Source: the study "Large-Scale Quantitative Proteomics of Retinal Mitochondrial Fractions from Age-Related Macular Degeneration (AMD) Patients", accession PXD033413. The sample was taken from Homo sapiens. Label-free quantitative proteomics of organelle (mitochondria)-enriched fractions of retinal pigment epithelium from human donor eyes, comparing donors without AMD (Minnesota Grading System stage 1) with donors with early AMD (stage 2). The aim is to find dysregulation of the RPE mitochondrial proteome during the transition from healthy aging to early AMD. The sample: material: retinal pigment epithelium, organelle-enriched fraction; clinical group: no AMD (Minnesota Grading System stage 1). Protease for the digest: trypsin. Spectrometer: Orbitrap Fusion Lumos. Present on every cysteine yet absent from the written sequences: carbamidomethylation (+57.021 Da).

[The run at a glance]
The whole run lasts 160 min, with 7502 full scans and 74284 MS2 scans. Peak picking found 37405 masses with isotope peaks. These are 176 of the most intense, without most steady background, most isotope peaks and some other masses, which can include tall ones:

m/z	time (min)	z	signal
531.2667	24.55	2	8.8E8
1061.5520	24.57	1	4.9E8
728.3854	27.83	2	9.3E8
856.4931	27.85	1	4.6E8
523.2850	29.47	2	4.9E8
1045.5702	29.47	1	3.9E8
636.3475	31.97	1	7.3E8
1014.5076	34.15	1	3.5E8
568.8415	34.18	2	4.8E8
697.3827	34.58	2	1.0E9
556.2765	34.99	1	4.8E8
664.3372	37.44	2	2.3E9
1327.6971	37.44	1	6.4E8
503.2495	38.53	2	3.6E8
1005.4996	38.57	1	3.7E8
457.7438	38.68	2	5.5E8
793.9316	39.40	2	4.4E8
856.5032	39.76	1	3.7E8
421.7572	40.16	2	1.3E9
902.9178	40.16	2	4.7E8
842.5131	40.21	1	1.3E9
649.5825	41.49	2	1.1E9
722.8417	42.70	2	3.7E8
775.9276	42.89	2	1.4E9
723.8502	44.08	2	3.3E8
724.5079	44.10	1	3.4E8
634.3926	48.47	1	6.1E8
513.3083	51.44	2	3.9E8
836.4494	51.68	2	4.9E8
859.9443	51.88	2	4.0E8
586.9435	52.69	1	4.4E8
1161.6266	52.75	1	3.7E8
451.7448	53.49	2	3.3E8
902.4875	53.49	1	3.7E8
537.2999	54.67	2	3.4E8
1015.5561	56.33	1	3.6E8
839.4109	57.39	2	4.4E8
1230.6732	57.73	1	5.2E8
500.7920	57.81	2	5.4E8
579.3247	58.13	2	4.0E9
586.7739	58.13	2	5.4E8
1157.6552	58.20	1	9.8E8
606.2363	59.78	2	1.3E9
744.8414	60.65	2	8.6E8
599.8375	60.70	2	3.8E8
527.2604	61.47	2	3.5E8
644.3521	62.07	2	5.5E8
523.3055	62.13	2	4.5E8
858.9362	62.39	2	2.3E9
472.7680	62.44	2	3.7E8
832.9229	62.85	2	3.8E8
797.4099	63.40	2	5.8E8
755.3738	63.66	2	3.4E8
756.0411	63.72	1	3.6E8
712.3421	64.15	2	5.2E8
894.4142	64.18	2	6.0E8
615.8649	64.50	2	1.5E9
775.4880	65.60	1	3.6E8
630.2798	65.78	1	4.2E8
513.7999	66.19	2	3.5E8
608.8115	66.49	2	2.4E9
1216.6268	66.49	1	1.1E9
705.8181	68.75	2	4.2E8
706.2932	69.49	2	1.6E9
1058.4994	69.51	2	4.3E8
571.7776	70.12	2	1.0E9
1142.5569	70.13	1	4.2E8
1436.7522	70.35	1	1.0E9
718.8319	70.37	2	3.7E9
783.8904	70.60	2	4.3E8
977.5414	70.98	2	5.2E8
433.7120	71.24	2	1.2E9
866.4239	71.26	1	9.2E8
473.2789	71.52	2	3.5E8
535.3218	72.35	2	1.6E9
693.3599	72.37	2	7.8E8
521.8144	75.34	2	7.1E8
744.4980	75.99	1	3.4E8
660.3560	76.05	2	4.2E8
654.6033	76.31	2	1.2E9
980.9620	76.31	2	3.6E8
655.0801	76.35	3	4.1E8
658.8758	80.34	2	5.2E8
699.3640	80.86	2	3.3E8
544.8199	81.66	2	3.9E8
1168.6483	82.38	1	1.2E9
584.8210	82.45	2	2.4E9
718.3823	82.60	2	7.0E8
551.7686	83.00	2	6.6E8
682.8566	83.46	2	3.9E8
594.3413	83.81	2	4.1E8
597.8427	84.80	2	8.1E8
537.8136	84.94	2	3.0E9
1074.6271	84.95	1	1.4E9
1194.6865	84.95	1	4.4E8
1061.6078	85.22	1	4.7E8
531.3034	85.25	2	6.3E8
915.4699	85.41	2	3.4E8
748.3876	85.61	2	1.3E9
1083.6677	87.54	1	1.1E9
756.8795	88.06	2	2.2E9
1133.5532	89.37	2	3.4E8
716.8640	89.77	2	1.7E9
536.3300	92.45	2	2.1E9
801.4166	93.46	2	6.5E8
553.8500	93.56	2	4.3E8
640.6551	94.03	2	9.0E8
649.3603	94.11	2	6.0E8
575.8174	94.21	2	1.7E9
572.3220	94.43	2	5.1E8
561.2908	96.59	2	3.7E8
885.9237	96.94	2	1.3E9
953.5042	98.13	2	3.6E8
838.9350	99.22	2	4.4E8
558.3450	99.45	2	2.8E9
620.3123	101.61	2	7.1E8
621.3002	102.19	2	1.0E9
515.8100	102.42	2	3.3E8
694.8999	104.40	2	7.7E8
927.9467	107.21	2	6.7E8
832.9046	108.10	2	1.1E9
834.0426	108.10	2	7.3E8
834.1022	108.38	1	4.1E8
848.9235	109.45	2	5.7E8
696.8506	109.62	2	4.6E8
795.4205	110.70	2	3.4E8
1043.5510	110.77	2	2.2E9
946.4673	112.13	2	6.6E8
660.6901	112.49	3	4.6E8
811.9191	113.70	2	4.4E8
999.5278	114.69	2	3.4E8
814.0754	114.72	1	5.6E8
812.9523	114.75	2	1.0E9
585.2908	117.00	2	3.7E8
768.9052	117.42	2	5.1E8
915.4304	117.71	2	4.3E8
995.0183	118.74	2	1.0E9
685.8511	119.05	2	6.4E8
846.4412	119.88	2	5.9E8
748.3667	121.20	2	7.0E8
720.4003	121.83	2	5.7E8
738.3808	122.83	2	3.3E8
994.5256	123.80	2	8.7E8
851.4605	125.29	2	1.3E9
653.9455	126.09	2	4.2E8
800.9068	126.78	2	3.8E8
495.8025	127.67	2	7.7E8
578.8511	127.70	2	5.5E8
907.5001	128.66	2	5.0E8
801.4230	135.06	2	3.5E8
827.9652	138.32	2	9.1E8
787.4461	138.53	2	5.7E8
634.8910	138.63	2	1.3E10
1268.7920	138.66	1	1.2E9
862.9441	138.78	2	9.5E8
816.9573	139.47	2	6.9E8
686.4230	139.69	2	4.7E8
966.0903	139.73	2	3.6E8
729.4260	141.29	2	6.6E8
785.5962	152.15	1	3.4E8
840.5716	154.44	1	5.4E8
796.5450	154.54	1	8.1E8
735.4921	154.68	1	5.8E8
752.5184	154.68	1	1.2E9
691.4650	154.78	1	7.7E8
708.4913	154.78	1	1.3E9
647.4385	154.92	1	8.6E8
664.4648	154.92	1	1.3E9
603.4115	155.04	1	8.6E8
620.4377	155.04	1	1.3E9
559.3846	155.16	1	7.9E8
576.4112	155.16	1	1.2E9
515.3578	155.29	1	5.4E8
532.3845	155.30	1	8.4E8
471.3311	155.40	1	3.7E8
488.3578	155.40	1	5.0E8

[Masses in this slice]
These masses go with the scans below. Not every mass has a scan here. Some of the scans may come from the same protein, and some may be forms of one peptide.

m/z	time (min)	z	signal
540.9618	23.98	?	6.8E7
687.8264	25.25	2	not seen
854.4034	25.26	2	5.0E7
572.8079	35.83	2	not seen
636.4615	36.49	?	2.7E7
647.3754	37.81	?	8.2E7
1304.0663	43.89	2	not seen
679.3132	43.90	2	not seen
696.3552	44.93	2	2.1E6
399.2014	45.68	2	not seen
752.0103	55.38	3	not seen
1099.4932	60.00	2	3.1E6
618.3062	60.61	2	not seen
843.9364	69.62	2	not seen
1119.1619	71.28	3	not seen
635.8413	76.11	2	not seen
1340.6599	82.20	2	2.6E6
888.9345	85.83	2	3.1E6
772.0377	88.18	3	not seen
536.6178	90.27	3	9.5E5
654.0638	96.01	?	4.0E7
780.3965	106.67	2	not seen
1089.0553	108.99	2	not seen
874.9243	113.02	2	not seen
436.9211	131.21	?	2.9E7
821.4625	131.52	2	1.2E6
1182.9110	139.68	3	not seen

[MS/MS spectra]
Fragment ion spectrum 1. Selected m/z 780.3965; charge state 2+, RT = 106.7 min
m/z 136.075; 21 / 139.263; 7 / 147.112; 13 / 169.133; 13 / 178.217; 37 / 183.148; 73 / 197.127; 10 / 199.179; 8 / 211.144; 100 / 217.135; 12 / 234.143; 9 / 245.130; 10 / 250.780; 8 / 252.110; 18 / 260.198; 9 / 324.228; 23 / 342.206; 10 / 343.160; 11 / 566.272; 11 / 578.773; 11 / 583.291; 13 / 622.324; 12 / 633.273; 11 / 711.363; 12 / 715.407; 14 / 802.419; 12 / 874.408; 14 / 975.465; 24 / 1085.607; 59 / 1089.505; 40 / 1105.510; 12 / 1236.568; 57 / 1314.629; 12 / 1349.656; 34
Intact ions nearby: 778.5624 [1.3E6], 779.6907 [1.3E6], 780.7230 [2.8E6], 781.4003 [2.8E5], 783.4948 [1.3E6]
Best candidate: PLIFNTYQCYLK, 0.99
Protein: Proline dehydrogenase 1, mitochondrial (PRODH, O43272)
Peak assignments: y1 +K = 147.112, y2 +L = 260.198, y4 +CY = 583.291, y6 +YQ = 874.408, y7 +T = 975.465, y8 +N = 1089.505, y9 +F = 1236.568, y10 +I = 1349.656, b2 +PL = 211.144, b3 +I = 324.228, y4-NH3 = 566.272, a2 = 183.148, imm. Y = 136.075

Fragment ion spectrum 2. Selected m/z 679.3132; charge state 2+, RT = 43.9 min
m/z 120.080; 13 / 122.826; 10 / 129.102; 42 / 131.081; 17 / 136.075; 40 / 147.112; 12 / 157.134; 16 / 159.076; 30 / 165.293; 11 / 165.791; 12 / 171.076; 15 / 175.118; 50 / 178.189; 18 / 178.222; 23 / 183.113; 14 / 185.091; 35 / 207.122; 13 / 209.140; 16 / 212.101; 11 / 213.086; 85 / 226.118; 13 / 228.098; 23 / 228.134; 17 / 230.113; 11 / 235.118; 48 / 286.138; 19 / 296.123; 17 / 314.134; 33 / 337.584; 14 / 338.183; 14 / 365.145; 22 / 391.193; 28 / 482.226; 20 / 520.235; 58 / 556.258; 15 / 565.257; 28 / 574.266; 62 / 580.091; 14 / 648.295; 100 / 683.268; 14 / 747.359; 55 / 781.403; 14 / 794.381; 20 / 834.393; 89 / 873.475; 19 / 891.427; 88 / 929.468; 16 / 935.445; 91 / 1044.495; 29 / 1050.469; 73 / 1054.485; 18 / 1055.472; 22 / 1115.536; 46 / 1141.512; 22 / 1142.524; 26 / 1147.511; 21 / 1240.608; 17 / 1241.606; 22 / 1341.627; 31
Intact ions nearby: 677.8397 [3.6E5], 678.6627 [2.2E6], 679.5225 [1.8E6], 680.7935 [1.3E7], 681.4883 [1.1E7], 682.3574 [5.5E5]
Best candidate: (pyro)-QVPDTSVQETDR, 0.99
Protein: ER membrane protein complex subunit 4 (EMC4, Q5J8M3)
Peak assignments: y1 +R = 175.118, y3 +TD = 391.193, y4 +E = 520.235, y5 +Q = 648.295, y6 +V = 747.359, y7 +S = 834.393, y8 +T = 935.445, y9 +D = 1050.469, y10 +P = 1147.511, y10^2+ = 574.266, y10-H2O^2+ = 565.257, a2 = 183.113, internal PDT-H2O = 296.123, internal PDT = 314.134

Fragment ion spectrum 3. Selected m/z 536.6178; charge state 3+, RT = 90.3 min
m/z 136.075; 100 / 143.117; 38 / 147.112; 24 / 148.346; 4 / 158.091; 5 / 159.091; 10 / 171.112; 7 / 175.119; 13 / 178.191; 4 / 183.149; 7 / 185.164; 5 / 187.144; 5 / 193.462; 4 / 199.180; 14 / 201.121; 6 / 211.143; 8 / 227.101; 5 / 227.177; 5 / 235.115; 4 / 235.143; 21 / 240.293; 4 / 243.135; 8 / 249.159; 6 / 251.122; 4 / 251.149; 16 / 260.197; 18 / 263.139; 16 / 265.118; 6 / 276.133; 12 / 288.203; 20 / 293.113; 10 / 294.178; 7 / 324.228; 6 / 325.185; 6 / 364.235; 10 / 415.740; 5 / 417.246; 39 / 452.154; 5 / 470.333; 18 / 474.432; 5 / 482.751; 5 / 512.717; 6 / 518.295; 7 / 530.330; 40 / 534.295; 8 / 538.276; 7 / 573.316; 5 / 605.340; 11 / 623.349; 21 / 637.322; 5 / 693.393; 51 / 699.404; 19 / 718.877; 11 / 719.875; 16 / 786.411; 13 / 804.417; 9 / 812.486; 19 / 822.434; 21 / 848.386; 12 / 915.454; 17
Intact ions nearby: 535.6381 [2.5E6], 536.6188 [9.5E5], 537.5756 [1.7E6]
Best candidate: LHLTSAYEYLELR, 0.99
Protein: Sodium-dependent multivitamin transporter (SLC5A6, Q9Y289)
Peak assignments: y1 +R = 175.119, y2 +L = 288.203, y3 +E = 417.246, y4 +L = 530.330, y5 +Y = 693.393, y6 +E = 822.434, b2 +LH = 251.149, b3 +L = 364.235, b6 +TSA = 623.349, b7 +Y = 786.411, b8 +E = 915.454, y1-NH3 = 158.091, y6-H2O = 804.417, b6-H2O = 605.340, internal LE = 243.135, internal YE-CO = 265.118, internal YE = 293.113, imm. Y = 136.075

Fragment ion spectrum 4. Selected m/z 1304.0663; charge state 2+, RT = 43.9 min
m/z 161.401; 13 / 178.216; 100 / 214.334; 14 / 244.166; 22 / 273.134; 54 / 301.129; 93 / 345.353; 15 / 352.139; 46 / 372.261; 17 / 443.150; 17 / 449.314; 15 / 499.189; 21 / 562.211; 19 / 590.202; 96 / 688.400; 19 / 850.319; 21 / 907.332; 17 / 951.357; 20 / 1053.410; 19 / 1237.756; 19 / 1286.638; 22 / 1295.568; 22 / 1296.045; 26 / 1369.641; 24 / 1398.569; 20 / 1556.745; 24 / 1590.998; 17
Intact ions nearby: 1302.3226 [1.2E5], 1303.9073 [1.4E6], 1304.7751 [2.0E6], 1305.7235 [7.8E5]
Best candidate: HYCEPYTTWCQETYSQTKPK, 0.90
Protein: MICOS complex subunit MIC26 (APOO, Q9BUR5)
Peak assignments: y2 +PK = 244.166, y3 +K = 372.261, y6 +SQT = 688.400, y11 = 1369.641, b2 +HY = 301.129, b4 +CE = 590.202, b6 +PY = 850.319, b3-H2O = 443.150, a2 = 273.134, a4 = 562.211

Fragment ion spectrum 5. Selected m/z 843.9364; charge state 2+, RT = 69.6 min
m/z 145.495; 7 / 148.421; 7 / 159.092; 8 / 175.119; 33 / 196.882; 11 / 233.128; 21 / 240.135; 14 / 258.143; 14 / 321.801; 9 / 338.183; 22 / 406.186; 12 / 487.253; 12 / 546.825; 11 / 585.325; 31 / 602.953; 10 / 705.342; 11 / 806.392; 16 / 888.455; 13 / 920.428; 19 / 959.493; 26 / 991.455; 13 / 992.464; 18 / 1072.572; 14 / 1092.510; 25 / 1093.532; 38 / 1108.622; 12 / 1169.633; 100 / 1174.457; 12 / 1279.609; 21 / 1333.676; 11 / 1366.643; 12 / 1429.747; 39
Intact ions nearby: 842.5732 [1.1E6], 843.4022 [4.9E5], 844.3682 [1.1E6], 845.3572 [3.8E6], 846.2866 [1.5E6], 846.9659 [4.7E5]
Best candidate: EKPYPIAEVEQLDR, 0.90
Protein: Lon protease homolog 2, peroxisomal (LONP2, Q86WA8)
Peak assignments: y1 +R = 175.119, y7 = 888.455, y8 +A = 959.493, y9 +I = 1072.572, y10 +P = 1169.633, y10^2+ = 585.325, y12 +PY = 1429.747, b2 +EK = 258.143, b2-H2O = 240.135

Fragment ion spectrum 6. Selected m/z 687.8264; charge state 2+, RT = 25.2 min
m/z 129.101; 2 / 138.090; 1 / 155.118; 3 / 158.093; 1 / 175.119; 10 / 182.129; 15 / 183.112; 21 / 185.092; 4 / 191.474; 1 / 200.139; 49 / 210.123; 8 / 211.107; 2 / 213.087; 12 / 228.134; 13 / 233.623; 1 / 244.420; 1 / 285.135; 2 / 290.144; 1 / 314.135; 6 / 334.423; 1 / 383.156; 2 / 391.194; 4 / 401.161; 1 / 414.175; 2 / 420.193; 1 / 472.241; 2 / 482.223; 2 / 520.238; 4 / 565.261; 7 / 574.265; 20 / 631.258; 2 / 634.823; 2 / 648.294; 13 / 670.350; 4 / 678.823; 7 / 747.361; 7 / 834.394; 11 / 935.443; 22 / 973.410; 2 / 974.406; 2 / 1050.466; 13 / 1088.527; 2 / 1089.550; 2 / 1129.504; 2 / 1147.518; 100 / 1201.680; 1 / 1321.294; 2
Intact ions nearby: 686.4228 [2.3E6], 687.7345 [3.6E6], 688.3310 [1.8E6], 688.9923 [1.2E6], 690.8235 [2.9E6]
Compared with scan 2, this peptide measures about 17.03 Da heavier. The peaks in common include that scan's y4, y5, y6, y7, y8, y9, y10 and y10^2+.
Best candidate: QVPDTSVQETDR, 0.99
Protein: ER membrane protein complex subunit 4 (EMC4, Q5J8M3)
Peak assignments: y1 +R = 175.119, y2 +D = 290.144, y3 +T = 391.194, y4 +E = 520.238, y5 +Q = 648.294, y6 +V = 747.361, y7 +S = 834.394, y8 +T = 935.443, y9 +D = 1050.466, y10 +P = 1147.518, y10^2+ = 574.265, b2 +QV = 228.134, y1-NH3 = 158.093, y10-H2O = 1129.504, y10-H2O^2+ = 565.261, b2-H2O = 210.123, b2-NH3 = 211.107, a2 = 200.139, precursor-H2O^2+ = 678.823, internal PD-CO = 185.092, internal PD = 213.087, internal PDT = 314.135

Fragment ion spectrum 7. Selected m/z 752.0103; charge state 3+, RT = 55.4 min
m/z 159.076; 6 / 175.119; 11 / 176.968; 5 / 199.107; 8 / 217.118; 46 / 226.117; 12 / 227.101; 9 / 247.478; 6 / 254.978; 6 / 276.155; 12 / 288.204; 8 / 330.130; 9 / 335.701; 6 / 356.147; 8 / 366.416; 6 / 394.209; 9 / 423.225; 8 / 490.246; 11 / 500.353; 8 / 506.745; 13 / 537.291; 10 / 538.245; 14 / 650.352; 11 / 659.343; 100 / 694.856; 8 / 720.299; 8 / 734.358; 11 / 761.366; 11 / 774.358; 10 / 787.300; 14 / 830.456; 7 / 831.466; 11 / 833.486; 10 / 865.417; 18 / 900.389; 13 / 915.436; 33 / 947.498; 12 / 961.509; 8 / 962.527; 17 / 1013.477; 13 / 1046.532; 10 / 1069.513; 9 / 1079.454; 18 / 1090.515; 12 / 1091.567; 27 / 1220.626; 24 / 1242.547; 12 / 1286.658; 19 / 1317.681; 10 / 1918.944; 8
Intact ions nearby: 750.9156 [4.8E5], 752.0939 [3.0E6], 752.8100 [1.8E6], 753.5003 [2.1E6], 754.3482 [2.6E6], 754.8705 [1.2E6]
Best candidate: HMSSSQELLGDGPPGPSSPMSR, 0.90
Protein: Caskin-1 (CASKIN1, Q8WXD9)
Peak assignments: y1 +R = 175.119, y4 +PMS = 490.246, y7 +PSS = 761.366, y9 +PG = 915.436, y10^2+ +P = 506.745, y11 +G = 1069.513, y15^2+ = 734.358, b7 = 787.300, b8 +L = 900.389, b9 +L = 1013.477, b12 +GDG = 1242.547

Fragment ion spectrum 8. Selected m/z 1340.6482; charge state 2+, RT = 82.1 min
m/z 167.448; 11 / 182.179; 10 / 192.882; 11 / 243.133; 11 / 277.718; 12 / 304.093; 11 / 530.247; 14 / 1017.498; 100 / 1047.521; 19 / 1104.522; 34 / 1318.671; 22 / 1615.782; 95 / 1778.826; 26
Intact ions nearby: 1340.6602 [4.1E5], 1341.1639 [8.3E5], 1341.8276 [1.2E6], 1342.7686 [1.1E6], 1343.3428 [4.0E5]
Best candidate: GELETLGTTYPAETLSPGGNATQSGTK, 0.60
Protein: Bridge-like lipid transfer protein family member 1 (BLTP1, Q2LD37), if the peptide is right
Peak assignments: y11 = 1017.498, y12 +S = 1104.522, y14 +TL = 1318.671, y17 +PAE = 1615.782, y18 +Y = 1778.826, b5 = 530.247, internal EL = 243.133

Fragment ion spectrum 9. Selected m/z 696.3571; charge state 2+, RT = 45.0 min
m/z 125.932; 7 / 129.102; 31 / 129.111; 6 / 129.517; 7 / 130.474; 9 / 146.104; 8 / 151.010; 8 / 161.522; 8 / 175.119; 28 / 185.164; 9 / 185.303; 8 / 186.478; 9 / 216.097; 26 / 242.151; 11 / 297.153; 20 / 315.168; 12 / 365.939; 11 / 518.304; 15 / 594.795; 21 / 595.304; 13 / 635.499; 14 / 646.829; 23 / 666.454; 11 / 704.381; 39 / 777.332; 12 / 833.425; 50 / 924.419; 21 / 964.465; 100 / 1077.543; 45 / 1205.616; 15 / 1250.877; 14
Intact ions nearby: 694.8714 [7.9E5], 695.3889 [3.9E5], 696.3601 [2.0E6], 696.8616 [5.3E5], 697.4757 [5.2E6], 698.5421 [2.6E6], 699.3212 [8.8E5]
Best candidate: VSQLMEWTNKR, 0.99
Protein: Dolichyl-diphosphooligosaccharide--protein glycosyltransferase subunit MAGT1 (MAGT1, Q9H0U3)
Peak assignments: y1 +R = 175.119, y4 +TNK = 518.304, y5 +W = 704.381, y6 +E = 833.425, y7 +M = 964.465, y8 +L = 1077.543, y9 +Q = 1205.616, y10^2+ +S = 646.829, b3 +VSQ = 315.168, y9-NH3^2+ = 594.795, b3-H2O = 297.153, internal SQ = 216.097, internal QL = 242.151

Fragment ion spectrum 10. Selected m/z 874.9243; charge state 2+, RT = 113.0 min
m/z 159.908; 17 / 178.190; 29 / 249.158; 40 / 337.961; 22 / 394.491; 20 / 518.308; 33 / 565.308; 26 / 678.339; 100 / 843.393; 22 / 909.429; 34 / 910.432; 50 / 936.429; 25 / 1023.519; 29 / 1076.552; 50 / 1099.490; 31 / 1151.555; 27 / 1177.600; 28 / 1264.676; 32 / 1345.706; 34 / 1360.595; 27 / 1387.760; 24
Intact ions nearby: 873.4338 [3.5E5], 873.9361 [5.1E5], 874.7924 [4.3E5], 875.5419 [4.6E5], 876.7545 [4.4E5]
Best candidate: MSANPATGLLDPCVFR, 0.90
Protein: Early estrogen-induced gene 1 protein (EEIG1, Q5T9C2)
Peak assignments: y5 = 678.339, y9 = 1076.552, y10 +T = 1177.600, y12 +PA = 1345.706, b9 = 843.393, b12-NH3 = 1151.555

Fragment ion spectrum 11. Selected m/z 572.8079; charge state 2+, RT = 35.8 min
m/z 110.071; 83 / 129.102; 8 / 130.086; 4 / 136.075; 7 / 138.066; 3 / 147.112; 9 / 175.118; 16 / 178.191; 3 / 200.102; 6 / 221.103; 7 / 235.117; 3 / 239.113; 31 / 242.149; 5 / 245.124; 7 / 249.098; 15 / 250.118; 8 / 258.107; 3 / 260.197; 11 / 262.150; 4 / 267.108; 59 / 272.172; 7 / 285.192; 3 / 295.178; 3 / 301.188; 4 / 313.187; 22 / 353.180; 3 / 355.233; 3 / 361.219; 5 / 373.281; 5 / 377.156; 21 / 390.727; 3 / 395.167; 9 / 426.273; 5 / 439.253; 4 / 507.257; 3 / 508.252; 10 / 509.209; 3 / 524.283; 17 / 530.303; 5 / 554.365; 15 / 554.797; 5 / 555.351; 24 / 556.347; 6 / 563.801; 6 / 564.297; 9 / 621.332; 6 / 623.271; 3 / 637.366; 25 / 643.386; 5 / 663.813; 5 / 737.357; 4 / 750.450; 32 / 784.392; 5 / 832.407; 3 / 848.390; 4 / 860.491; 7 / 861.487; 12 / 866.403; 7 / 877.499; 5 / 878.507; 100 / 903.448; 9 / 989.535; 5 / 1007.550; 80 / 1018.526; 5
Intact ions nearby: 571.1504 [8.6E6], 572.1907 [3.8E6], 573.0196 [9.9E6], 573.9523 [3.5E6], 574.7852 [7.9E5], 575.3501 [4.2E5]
Best candidate: HEQLLYVSR, 0.99
Protein: Proline dehydrogenase 1, mitochondrial (PRODH, O43272)
Peak assignments: y1 +R = 175.118, y2 +S = 262.150, y3 +V = 361.219, y4 +Y = 524.283, y5 +L = 637.366, y6 +L = 750.450, y7 +Q = 878.507, y8 +E = 1007.550, b2 +HE = 267.108, b3 +Q = 395.167, b4 +L = 508.252, b5 +L = 621.332, b6 +Y = 784.392, y2-NH3 = 245.124, y4-NH3 = 507.257, y7-H2O = 860.491, y7-NH3 = 861.487, y8-H2O = 989.535, b2-H2O = 249.098, b3-H2O = 377.156, a2 = 239.113, precursor-H2O^2+ = 563.801, precursor-NH3^2+ = 564.297, internal QL = 242.149, internal EQ = 258.107, internal QLL = 355.233, imm. H = 110.071, imm. Y = 136.075

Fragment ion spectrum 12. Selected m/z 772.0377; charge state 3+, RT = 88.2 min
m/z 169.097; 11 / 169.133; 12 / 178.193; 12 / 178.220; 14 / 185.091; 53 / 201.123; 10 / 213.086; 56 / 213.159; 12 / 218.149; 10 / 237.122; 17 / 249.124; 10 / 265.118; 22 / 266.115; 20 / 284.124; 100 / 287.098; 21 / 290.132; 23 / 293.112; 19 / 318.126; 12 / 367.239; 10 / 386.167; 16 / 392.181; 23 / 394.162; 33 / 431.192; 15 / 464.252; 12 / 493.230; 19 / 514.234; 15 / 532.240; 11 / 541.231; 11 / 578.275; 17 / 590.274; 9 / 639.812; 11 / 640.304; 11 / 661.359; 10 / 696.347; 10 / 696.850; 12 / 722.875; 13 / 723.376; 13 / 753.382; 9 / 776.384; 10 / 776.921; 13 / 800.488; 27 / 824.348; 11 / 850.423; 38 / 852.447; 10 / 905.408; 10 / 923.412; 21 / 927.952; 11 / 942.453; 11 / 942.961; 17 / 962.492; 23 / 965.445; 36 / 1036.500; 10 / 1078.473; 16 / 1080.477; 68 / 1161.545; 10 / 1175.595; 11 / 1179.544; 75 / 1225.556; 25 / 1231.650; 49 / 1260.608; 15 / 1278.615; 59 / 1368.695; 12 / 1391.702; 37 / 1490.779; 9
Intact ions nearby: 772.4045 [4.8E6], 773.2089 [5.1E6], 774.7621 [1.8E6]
Best candidate: DPAFTYEVIVVDDGSKDQTSK, 0.99
Protein: Dolichyl-phosphate beta-glucosyltransferase (ALG5, Q9Y673)
Peak assignments: y5 = 578.275, y8 +GSK = 850.423, y9 +D = 965.445, y10 +D = 1080.477, y11 +V = 1179.544, y11^2+ = 590.274, y12 +V = 1278.615, y12^2+ = 639.812, y13 +I = 1391.702, y13^2+ = 696.347, y14 +V = 1490.779, y17^2+ +TYE = 942.453, b2 +DP = 213.086, b3 +A = 284.124, b4 +F = 431.192, b5 +T = 532.240, b7 +YE = 824.348, b8 +V = 923.412, b9 +I = 1036.500, y7-NH3 = 776.384, y11-H2O = 1161.545, y12-H2O = 1260.608, b3-H2O = 266.115, b5-H2O = 514.234, b8-H2O = 905.408, a2 = 185.091, internal PA = 169.097, internal VI = 213.159, internal TY-CO = 237.122, internal FT = 249.124, internal TY = 265.118, internal YE = 293.112, internal YEV = 392.181, internal TYE = 394.162, internal TYEV = 493.230, internal FTYE = 541.231, y13^2+ 13C = 696.850, y17^2+ 13C = 942.961

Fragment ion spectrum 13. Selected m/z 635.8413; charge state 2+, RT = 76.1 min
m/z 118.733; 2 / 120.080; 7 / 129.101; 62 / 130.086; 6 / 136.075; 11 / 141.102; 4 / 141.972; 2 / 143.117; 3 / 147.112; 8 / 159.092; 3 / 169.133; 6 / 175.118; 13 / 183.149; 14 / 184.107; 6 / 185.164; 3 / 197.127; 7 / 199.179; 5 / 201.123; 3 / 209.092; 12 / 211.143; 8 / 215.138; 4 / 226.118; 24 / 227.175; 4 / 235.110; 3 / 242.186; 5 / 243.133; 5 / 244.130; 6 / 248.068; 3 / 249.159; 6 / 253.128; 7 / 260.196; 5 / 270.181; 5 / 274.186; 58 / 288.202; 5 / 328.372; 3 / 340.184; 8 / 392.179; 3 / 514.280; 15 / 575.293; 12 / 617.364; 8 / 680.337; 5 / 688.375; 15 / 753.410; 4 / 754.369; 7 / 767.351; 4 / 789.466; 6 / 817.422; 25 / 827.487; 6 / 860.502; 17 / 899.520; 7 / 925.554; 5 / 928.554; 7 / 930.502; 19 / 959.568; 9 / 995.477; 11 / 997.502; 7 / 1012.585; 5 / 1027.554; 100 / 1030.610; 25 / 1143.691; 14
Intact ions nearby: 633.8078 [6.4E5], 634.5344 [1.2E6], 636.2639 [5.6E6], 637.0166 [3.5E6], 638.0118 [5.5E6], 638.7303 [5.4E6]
Best candidate: DKPLELWDVR, 0.99
Protein: WD repeat-containing protein 11 (WDR11, Q9BZH6)
Peak assignments: y1 +R = 175.118, y2 +V = 274.186, y4 +WD = 575.293, y5 +L = 688.375, y6 +E = 817.422, y7 +L = 930.502, y8 +P = 1027.554, y8^2+ = 514.280, b2 +DK = 244.130, b8 = 997.502, b2-H2O = 226.118, b6-NH3^2+ = 340.184, internal PL-CO = 183.149, internal PL = 211.143, internal LE-CO = 215.138, internal LE = 243.133, imm. W = 159.092
Likely co-fragmented peptide: KLAVASVTEILK, charge 2, m/z 636.40; its peaks: y1 = 147.112, b2 = 242.186, y2 = 260.196, y7 = 789.466, y8 = 860.502, b9 = 899.520, y9 = 959.568, y10 = 1030.610, y11 = 1143.691

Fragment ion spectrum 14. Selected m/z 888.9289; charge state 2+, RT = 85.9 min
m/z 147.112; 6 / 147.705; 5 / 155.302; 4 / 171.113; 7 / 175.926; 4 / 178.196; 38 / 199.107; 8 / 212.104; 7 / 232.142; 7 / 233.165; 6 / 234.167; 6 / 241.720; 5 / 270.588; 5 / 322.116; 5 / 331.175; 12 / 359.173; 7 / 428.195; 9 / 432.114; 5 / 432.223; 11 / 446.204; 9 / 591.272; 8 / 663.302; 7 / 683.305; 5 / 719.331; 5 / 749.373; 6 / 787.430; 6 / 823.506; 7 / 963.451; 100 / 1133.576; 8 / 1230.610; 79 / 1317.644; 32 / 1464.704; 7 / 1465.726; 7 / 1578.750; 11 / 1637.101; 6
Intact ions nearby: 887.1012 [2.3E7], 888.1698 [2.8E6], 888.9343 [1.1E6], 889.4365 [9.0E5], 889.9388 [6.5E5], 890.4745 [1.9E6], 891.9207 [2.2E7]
Best candidate: TPGGFSPGIPFQTEEGR, 0.99
Protein: Bridge-like lipid transfer protein family member 1 (BLTP1, Q2LD37)
Peak assignments: y2 +GR = 232.142, y5 +TEE = 591.272, y6 +Q = 719.331, y8 +PF = 963.451, y11 +PGI = 1230.610, y12 +S = 1317.644, y13 +F = 1464.704, y15 +GG = 1578.750, b2 +TP = 199.107, b8-H2O = 683.305, a2 = 171.113, internal PGG = 212.104, internal PGGF = 359.173, internal PGGFS = 446.204

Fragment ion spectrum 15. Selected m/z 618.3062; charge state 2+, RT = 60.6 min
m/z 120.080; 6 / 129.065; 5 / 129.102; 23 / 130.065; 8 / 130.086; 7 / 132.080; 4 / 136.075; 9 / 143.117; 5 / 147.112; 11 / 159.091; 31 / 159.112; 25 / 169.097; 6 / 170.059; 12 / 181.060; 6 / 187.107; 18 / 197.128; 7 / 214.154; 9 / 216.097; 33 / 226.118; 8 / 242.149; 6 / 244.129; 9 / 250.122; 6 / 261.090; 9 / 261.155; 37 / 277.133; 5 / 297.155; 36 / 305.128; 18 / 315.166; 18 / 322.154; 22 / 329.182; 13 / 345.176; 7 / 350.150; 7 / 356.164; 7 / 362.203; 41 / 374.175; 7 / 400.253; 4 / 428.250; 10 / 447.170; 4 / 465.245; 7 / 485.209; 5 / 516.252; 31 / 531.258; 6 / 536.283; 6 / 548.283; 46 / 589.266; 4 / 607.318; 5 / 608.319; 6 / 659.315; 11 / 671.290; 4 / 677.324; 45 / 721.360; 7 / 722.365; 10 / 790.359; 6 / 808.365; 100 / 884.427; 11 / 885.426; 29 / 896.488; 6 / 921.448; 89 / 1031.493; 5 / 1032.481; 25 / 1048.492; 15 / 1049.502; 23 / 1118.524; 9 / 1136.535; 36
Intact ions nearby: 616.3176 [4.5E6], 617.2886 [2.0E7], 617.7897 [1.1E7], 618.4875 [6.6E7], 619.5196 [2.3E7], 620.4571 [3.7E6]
Compared with scan 9, this peptide measures about 156.10 Da lighter. Recurring here: scan 9's b3. Moved by the same mass: that scan's y4 to 362.203 (y3 here), y5 to 548.283 (y4 here), y6 to 677.324 (y5 here), y7 to 808.365 (y6 here), y8 to 921.448 (y7 here).
Best candidate: VSQLMEWTNK, 0.99
Protein: Dolichyl-diphosphooligosaccharide--protein glycosyltransferase subunit MAGT1 (MAGT1, Q9H0U3)
Peak assignments: y1 +K = 147.112, y2 +N = 261.155, y3 +T = 362.203, y4 +W = 548.283, y5 +E = 677.324, y6 +M = 808.365, y7 +L = 921.448, y8 +Q = 1049.502, y9 +S = 1136.535, b2 +VS = 187.107, b3 +Q = 315.166, b4 +L = 428.250, y1-H2O = 129.102, y1-NH3 = 130.086, y2-NH3 = 244.129, y3-NH3 = 345.176, y4-NH3 = 531.258, y5-H2O = 659.315, y6-H2O = 790.359, y8-H2O = 1031.493, y8-NH3 = 1032.481, y8-H2O^2+ = 516.252, y9-H2O = 1118.524, b2-H2O = 169.097, b3-H2O = 297.155, a2 = 159.112, a4 = 400.253, internal QL-CO = 214.154, internal SQ = 216.097, internal QL = 242.149, internal ME = 261.090, internal SQL = 329.182, internal LME-H2O = 356.164, internal LME = 374.175, internal MEW = 447.170, imm. W = 159.091
Likely co-fragmented peptide: WYYNAAGFNK, charge 2, m/z 617.29; its peaks: b2 = 350.150, y4 = 465.245, y5 = 536.283, y6 = 607.318, y7 = 721.360, y8 = 884.427

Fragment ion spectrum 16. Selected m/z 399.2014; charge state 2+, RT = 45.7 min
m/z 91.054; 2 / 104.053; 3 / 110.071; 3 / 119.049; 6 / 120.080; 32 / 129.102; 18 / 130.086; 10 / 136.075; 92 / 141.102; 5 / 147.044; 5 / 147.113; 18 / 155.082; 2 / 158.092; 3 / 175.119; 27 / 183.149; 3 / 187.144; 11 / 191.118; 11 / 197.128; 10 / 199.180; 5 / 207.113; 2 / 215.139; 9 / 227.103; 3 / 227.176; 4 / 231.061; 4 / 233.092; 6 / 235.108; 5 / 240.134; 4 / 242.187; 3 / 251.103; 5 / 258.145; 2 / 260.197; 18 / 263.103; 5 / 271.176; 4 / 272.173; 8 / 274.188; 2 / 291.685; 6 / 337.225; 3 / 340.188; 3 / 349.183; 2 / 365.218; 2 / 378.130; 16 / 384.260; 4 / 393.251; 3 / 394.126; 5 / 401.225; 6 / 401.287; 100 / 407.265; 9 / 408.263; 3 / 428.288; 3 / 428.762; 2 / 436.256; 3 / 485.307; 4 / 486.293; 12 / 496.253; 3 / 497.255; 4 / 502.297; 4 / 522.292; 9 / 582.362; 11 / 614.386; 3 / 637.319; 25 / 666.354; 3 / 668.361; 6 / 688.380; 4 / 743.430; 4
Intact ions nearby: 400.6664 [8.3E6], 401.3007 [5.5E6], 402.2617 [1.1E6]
Best candidate: MGIFSSR, 0.90
Protein: Dolichyl-phosphate beta-glucosyltransferase (ALG5, Q9Y673)
Peak assignments: y1 +R = 175.119, y3 +SS = 349.183, y4 +F = 496.253, y6 +GI = 666.354, y1-NH3 = 158.092, imm. M = 104.053, imm. F = 120.080

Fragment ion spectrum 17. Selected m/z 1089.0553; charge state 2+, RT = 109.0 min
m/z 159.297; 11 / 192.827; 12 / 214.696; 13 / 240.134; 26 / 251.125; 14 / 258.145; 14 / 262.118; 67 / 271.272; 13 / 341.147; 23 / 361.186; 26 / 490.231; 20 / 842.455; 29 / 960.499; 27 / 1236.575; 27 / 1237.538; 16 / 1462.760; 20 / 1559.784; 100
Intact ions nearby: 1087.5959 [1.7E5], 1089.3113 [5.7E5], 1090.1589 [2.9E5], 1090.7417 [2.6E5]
Best candidate: FNVEKPLIFNTYQCYLK, 0.90
Protein: Proline dehydrogenase 1, mitochondrial (PRODH, O43272)
Peak assignments: y9 = 1236.575, y11 +LI = 1462.760, y12 +P = 1559.784, b2 +FN = 262.118, b3 +V = 361.186, b4 +E = 490.231, internal EK-H2O = 240.134, internal EK = 258.145

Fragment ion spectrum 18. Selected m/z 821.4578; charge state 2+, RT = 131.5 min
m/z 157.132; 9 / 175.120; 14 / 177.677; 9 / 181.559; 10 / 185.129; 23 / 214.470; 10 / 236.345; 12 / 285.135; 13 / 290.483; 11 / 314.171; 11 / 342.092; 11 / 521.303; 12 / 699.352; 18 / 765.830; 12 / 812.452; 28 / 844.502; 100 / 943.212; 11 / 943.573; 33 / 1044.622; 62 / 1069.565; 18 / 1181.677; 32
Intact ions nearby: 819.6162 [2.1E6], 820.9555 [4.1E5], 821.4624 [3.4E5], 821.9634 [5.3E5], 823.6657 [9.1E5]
Best candidate: ALEFHTVPFQLLAR, 0.99
Protein: Galectin-3-binding protein (LGALS3BP, Q08380)
Peak assignments: y1 +R = 175.120, y7 = 844.502, y8 +V = 943.573, y9 +T = 1044.622, y10 +H = 1181.677, b2 +AL = 185.129, b3 +E = 314.171, b6 +FHT = 699.352, a2 = 157.132, precursor-H2O^2+ = 812.452, internal FH = 285.135

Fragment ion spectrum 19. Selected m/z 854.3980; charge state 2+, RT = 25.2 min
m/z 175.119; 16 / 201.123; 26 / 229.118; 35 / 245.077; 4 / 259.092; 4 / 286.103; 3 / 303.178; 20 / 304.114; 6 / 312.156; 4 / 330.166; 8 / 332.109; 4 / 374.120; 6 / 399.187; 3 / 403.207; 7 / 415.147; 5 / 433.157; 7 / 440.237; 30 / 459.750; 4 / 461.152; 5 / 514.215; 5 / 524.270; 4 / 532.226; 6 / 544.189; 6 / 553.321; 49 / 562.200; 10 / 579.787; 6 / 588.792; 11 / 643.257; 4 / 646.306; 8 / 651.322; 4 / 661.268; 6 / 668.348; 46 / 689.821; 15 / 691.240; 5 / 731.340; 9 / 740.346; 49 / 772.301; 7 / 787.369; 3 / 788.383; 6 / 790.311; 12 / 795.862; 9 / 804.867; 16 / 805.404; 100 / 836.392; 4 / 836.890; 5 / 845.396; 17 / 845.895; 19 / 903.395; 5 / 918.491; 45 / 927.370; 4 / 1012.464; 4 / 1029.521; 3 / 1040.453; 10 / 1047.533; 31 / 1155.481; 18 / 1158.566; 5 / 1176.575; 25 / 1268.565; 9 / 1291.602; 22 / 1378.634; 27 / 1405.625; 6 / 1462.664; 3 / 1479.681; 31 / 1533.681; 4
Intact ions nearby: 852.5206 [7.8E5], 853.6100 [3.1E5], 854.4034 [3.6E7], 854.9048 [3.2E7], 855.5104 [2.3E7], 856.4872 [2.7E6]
Best candidate: VETSDEEIHDLHQR, 0.99
Protein: Epoxide hydrolase 1 (EPHX1, P07099)
Peak assignments: y1 +R = 175.119, y2 +Q = 303.178, y3 +H = 440.237, y4 +L = 553.321, y5 +D = 668.348, y6 +H = 805.404, y7 +I = 918.491, y7^2+ = 459.750, y8 +E = 1047.533, y8^2+ = 524.270, y9 +E = 1176.575, y9^2+ = 588.792, y10 +D = 1291.602, y10^2+ = 646.306, y11 +S = 1378.634, y11^2+ = 689.821, y12 +T = 1479.681, y12^2+ = 740.346, y13^2+ +E = 804.867, b2 +VE = 229.118, b3 +T = 330.166, b5 +SD = 532.226, b6 +E = 661.268, b7 +E = 790.311, b8 +I = 903.395, b9 +H = 1040.453, b10 +D = 1155.481, b11 +L = 1268.565, b12 +H = 1405.625, b13 +Q = 1533.681, y5-NH3 = 651.322, y6-NH3 = 788.383, y8-H2O = 1029.521, y9-H2O = 1158.566, y9-H2O^2+ = 579.787, y12-NH3 = 1462.664, y12-H2O^2+ = 731.340, y13-H2O^2+ = 795.862, b3-H2O = 312.156, b4-H2O = 399.187, b5-H2O = 514.215, b6-H2O = 643.257, b7-H2O = 772.301, a2 = 201.123, a9 = 1012.464, precursor-H2O^2+ = 845.396, precursor-NH3^2+ = 845.895, internal DE = 245.077, internal EE = 259.092, internal TSD-H2O = 286.103, internal TSD = 304.114, internal SDE = 332.109, internal DEE = 374.120, internal ETSD = 433.157, internal SDEE = 461.152

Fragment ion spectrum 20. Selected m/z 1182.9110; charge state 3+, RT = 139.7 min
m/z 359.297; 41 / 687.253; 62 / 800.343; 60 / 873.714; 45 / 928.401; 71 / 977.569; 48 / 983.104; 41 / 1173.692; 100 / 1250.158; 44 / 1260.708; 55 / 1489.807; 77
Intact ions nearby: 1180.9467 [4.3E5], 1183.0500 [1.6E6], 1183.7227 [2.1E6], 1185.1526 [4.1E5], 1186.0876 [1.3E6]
Best candidate: (pyro)-ESGYMHIQCTKPDTVGSALNDSPVGLAAYILEK, 0.35
Protein: Epoxide hydrolase 1 (EPHX1, P07099), if the peptide is right
Peak assignments: y9 = 977.569, y11 +PV = 1173.692, y14 +NDS = 1489.807, b6 = 687.253, b7 +I = 800.343, b8 +Q = 928.401

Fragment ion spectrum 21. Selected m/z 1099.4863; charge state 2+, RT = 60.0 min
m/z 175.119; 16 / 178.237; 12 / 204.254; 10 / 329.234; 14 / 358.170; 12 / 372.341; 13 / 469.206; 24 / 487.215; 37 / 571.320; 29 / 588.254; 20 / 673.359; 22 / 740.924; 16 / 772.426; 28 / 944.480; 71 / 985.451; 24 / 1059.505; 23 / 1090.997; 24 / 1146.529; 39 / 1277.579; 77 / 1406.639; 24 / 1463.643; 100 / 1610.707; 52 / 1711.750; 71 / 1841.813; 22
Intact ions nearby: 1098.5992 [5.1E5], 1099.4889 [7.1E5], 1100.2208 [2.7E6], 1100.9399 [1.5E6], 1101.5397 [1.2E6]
Best candidate: DNKETFGEMSDGDVQEQLR, 0.99
Protein: Matrix-remodeling-associated protein 7 (MXRA7, P84157)
Peak assignments: y1 +R = 175.119, y5 = 673.359, y6 +V = 772.426, y8 +GD = 944.480, y9 +D = 1059.505, y10 +S = 1146.529, y11 +M = 1277.579, y12 +E = 1406.639, y13 +G = 1463.643, y14 +F = 1610.707, y15 +T = 1711.750, b3 +DNK = 358.170, b4 +E = 487.215, b5 +T = 588.254, b4-H2O = 469.206

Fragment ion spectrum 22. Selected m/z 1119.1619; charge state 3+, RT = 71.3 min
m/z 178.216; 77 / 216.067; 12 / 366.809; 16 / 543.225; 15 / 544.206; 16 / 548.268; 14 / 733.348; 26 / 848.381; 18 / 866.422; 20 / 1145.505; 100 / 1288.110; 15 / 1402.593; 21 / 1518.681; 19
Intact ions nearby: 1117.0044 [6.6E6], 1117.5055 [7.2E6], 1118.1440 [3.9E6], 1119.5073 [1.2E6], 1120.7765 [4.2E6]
Best candidate: QTMAEVFEKEQSICAAEEQPAEDGQGETNK via the M+1 peak, 0.60
Protein: Translocation protein SEC63 homolog (SEC63, Q9UGP8), if the peptide is right
Peak assignments: y5 = 548.268, y7 +GQ = 733.348, y8 +D = 848.381, y11 +PAE = 1145.505, y13 +EQ = 1402.593, b5-H2O = 543.225, b5-NH3 = 544.206

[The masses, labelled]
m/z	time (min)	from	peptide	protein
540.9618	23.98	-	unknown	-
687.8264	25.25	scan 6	QVPDTSVQETDR	EMC4
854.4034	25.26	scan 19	VETSDEEIHDLHQR	EPHX1
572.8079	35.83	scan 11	HEQLLYVSR	PRODH
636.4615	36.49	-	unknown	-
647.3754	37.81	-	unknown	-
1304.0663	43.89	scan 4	HYCEPYTTWCQETYSQTKPK	APOO
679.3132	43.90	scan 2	(pyro)-QVPDTSVQETDR	EMC4
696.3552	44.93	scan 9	VSQLMEWTNKR	MAGT1
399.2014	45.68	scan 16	MGIFSSR	ALG5
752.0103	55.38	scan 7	HMSSSQELLGDGPPGPSSPMSR	CASKIN1
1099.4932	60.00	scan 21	DNKETFGEMSDGDVQEQLR	MXRA7
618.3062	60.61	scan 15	VSQLMEWTNK	MAGT1
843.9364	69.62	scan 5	EKPYPIAEVEQLDR	LONP2
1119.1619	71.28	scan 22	QTMAEVFEKEQSICAAEEQPAEDGQGETNK via the M+1 peak (uncertain)	SEC63, if the peptide is right
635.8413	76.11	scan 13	DKPLELWDVR	WDR11
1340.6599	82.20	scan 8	GELETLGTTYPAETLSPGGNATQSGTK (uncertain)	BLTP1, if the peptide is right
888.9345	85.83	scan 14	TPGGFSPGIPFQTEEGR	BLTP1
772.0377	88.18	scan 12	DPAFTYEVIVVDDGSKDQTSK	ALG5
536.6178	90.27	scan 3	LHLTSAYEYLELR	SLC5A6
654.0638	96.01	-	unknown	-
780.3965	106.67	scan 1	PLIFNTYQCYLK	PRODH
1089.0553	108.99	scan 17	FNVEKPLIFNTYQCYLK	PRODH
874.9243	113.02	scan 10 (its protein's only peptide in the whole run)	MSANPATGLLDPCVFR	EEIG1 (rests on one peptide)
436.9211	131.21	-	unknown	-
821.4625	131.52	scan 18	ALEFHTVPFQLLAR	LGALS3BP
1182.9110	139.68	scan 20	(pyro)-ESGYMHIQCTKPDTVGSALNDSPVGLAAYILEK (only a guess)	EPHX1, if the peptide is right

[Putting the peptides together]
- Scans 1, 11 and 17: 3 peptides of Proline dehydrogenase 1, mitochondrial (PRODH, O43272). These scans cover residues 89-97 and 401-417 of its 600 residues.
- Scans 9 and 15: 2 peptides of Dolichyl-diphosphooligosaccharide--protein glycosyltransferase subunit MAGT1 (MAGT1, Q9H0U3). These scans cover residues 41-51 of its 335 residues.
- Scans 12 and 16: 2 peptides of Dolichyl-phosphate beta-glucosyltransferase (ALG5, Q9Y673). These scans cover residues 98-118 and 149-155 of its 324 residues.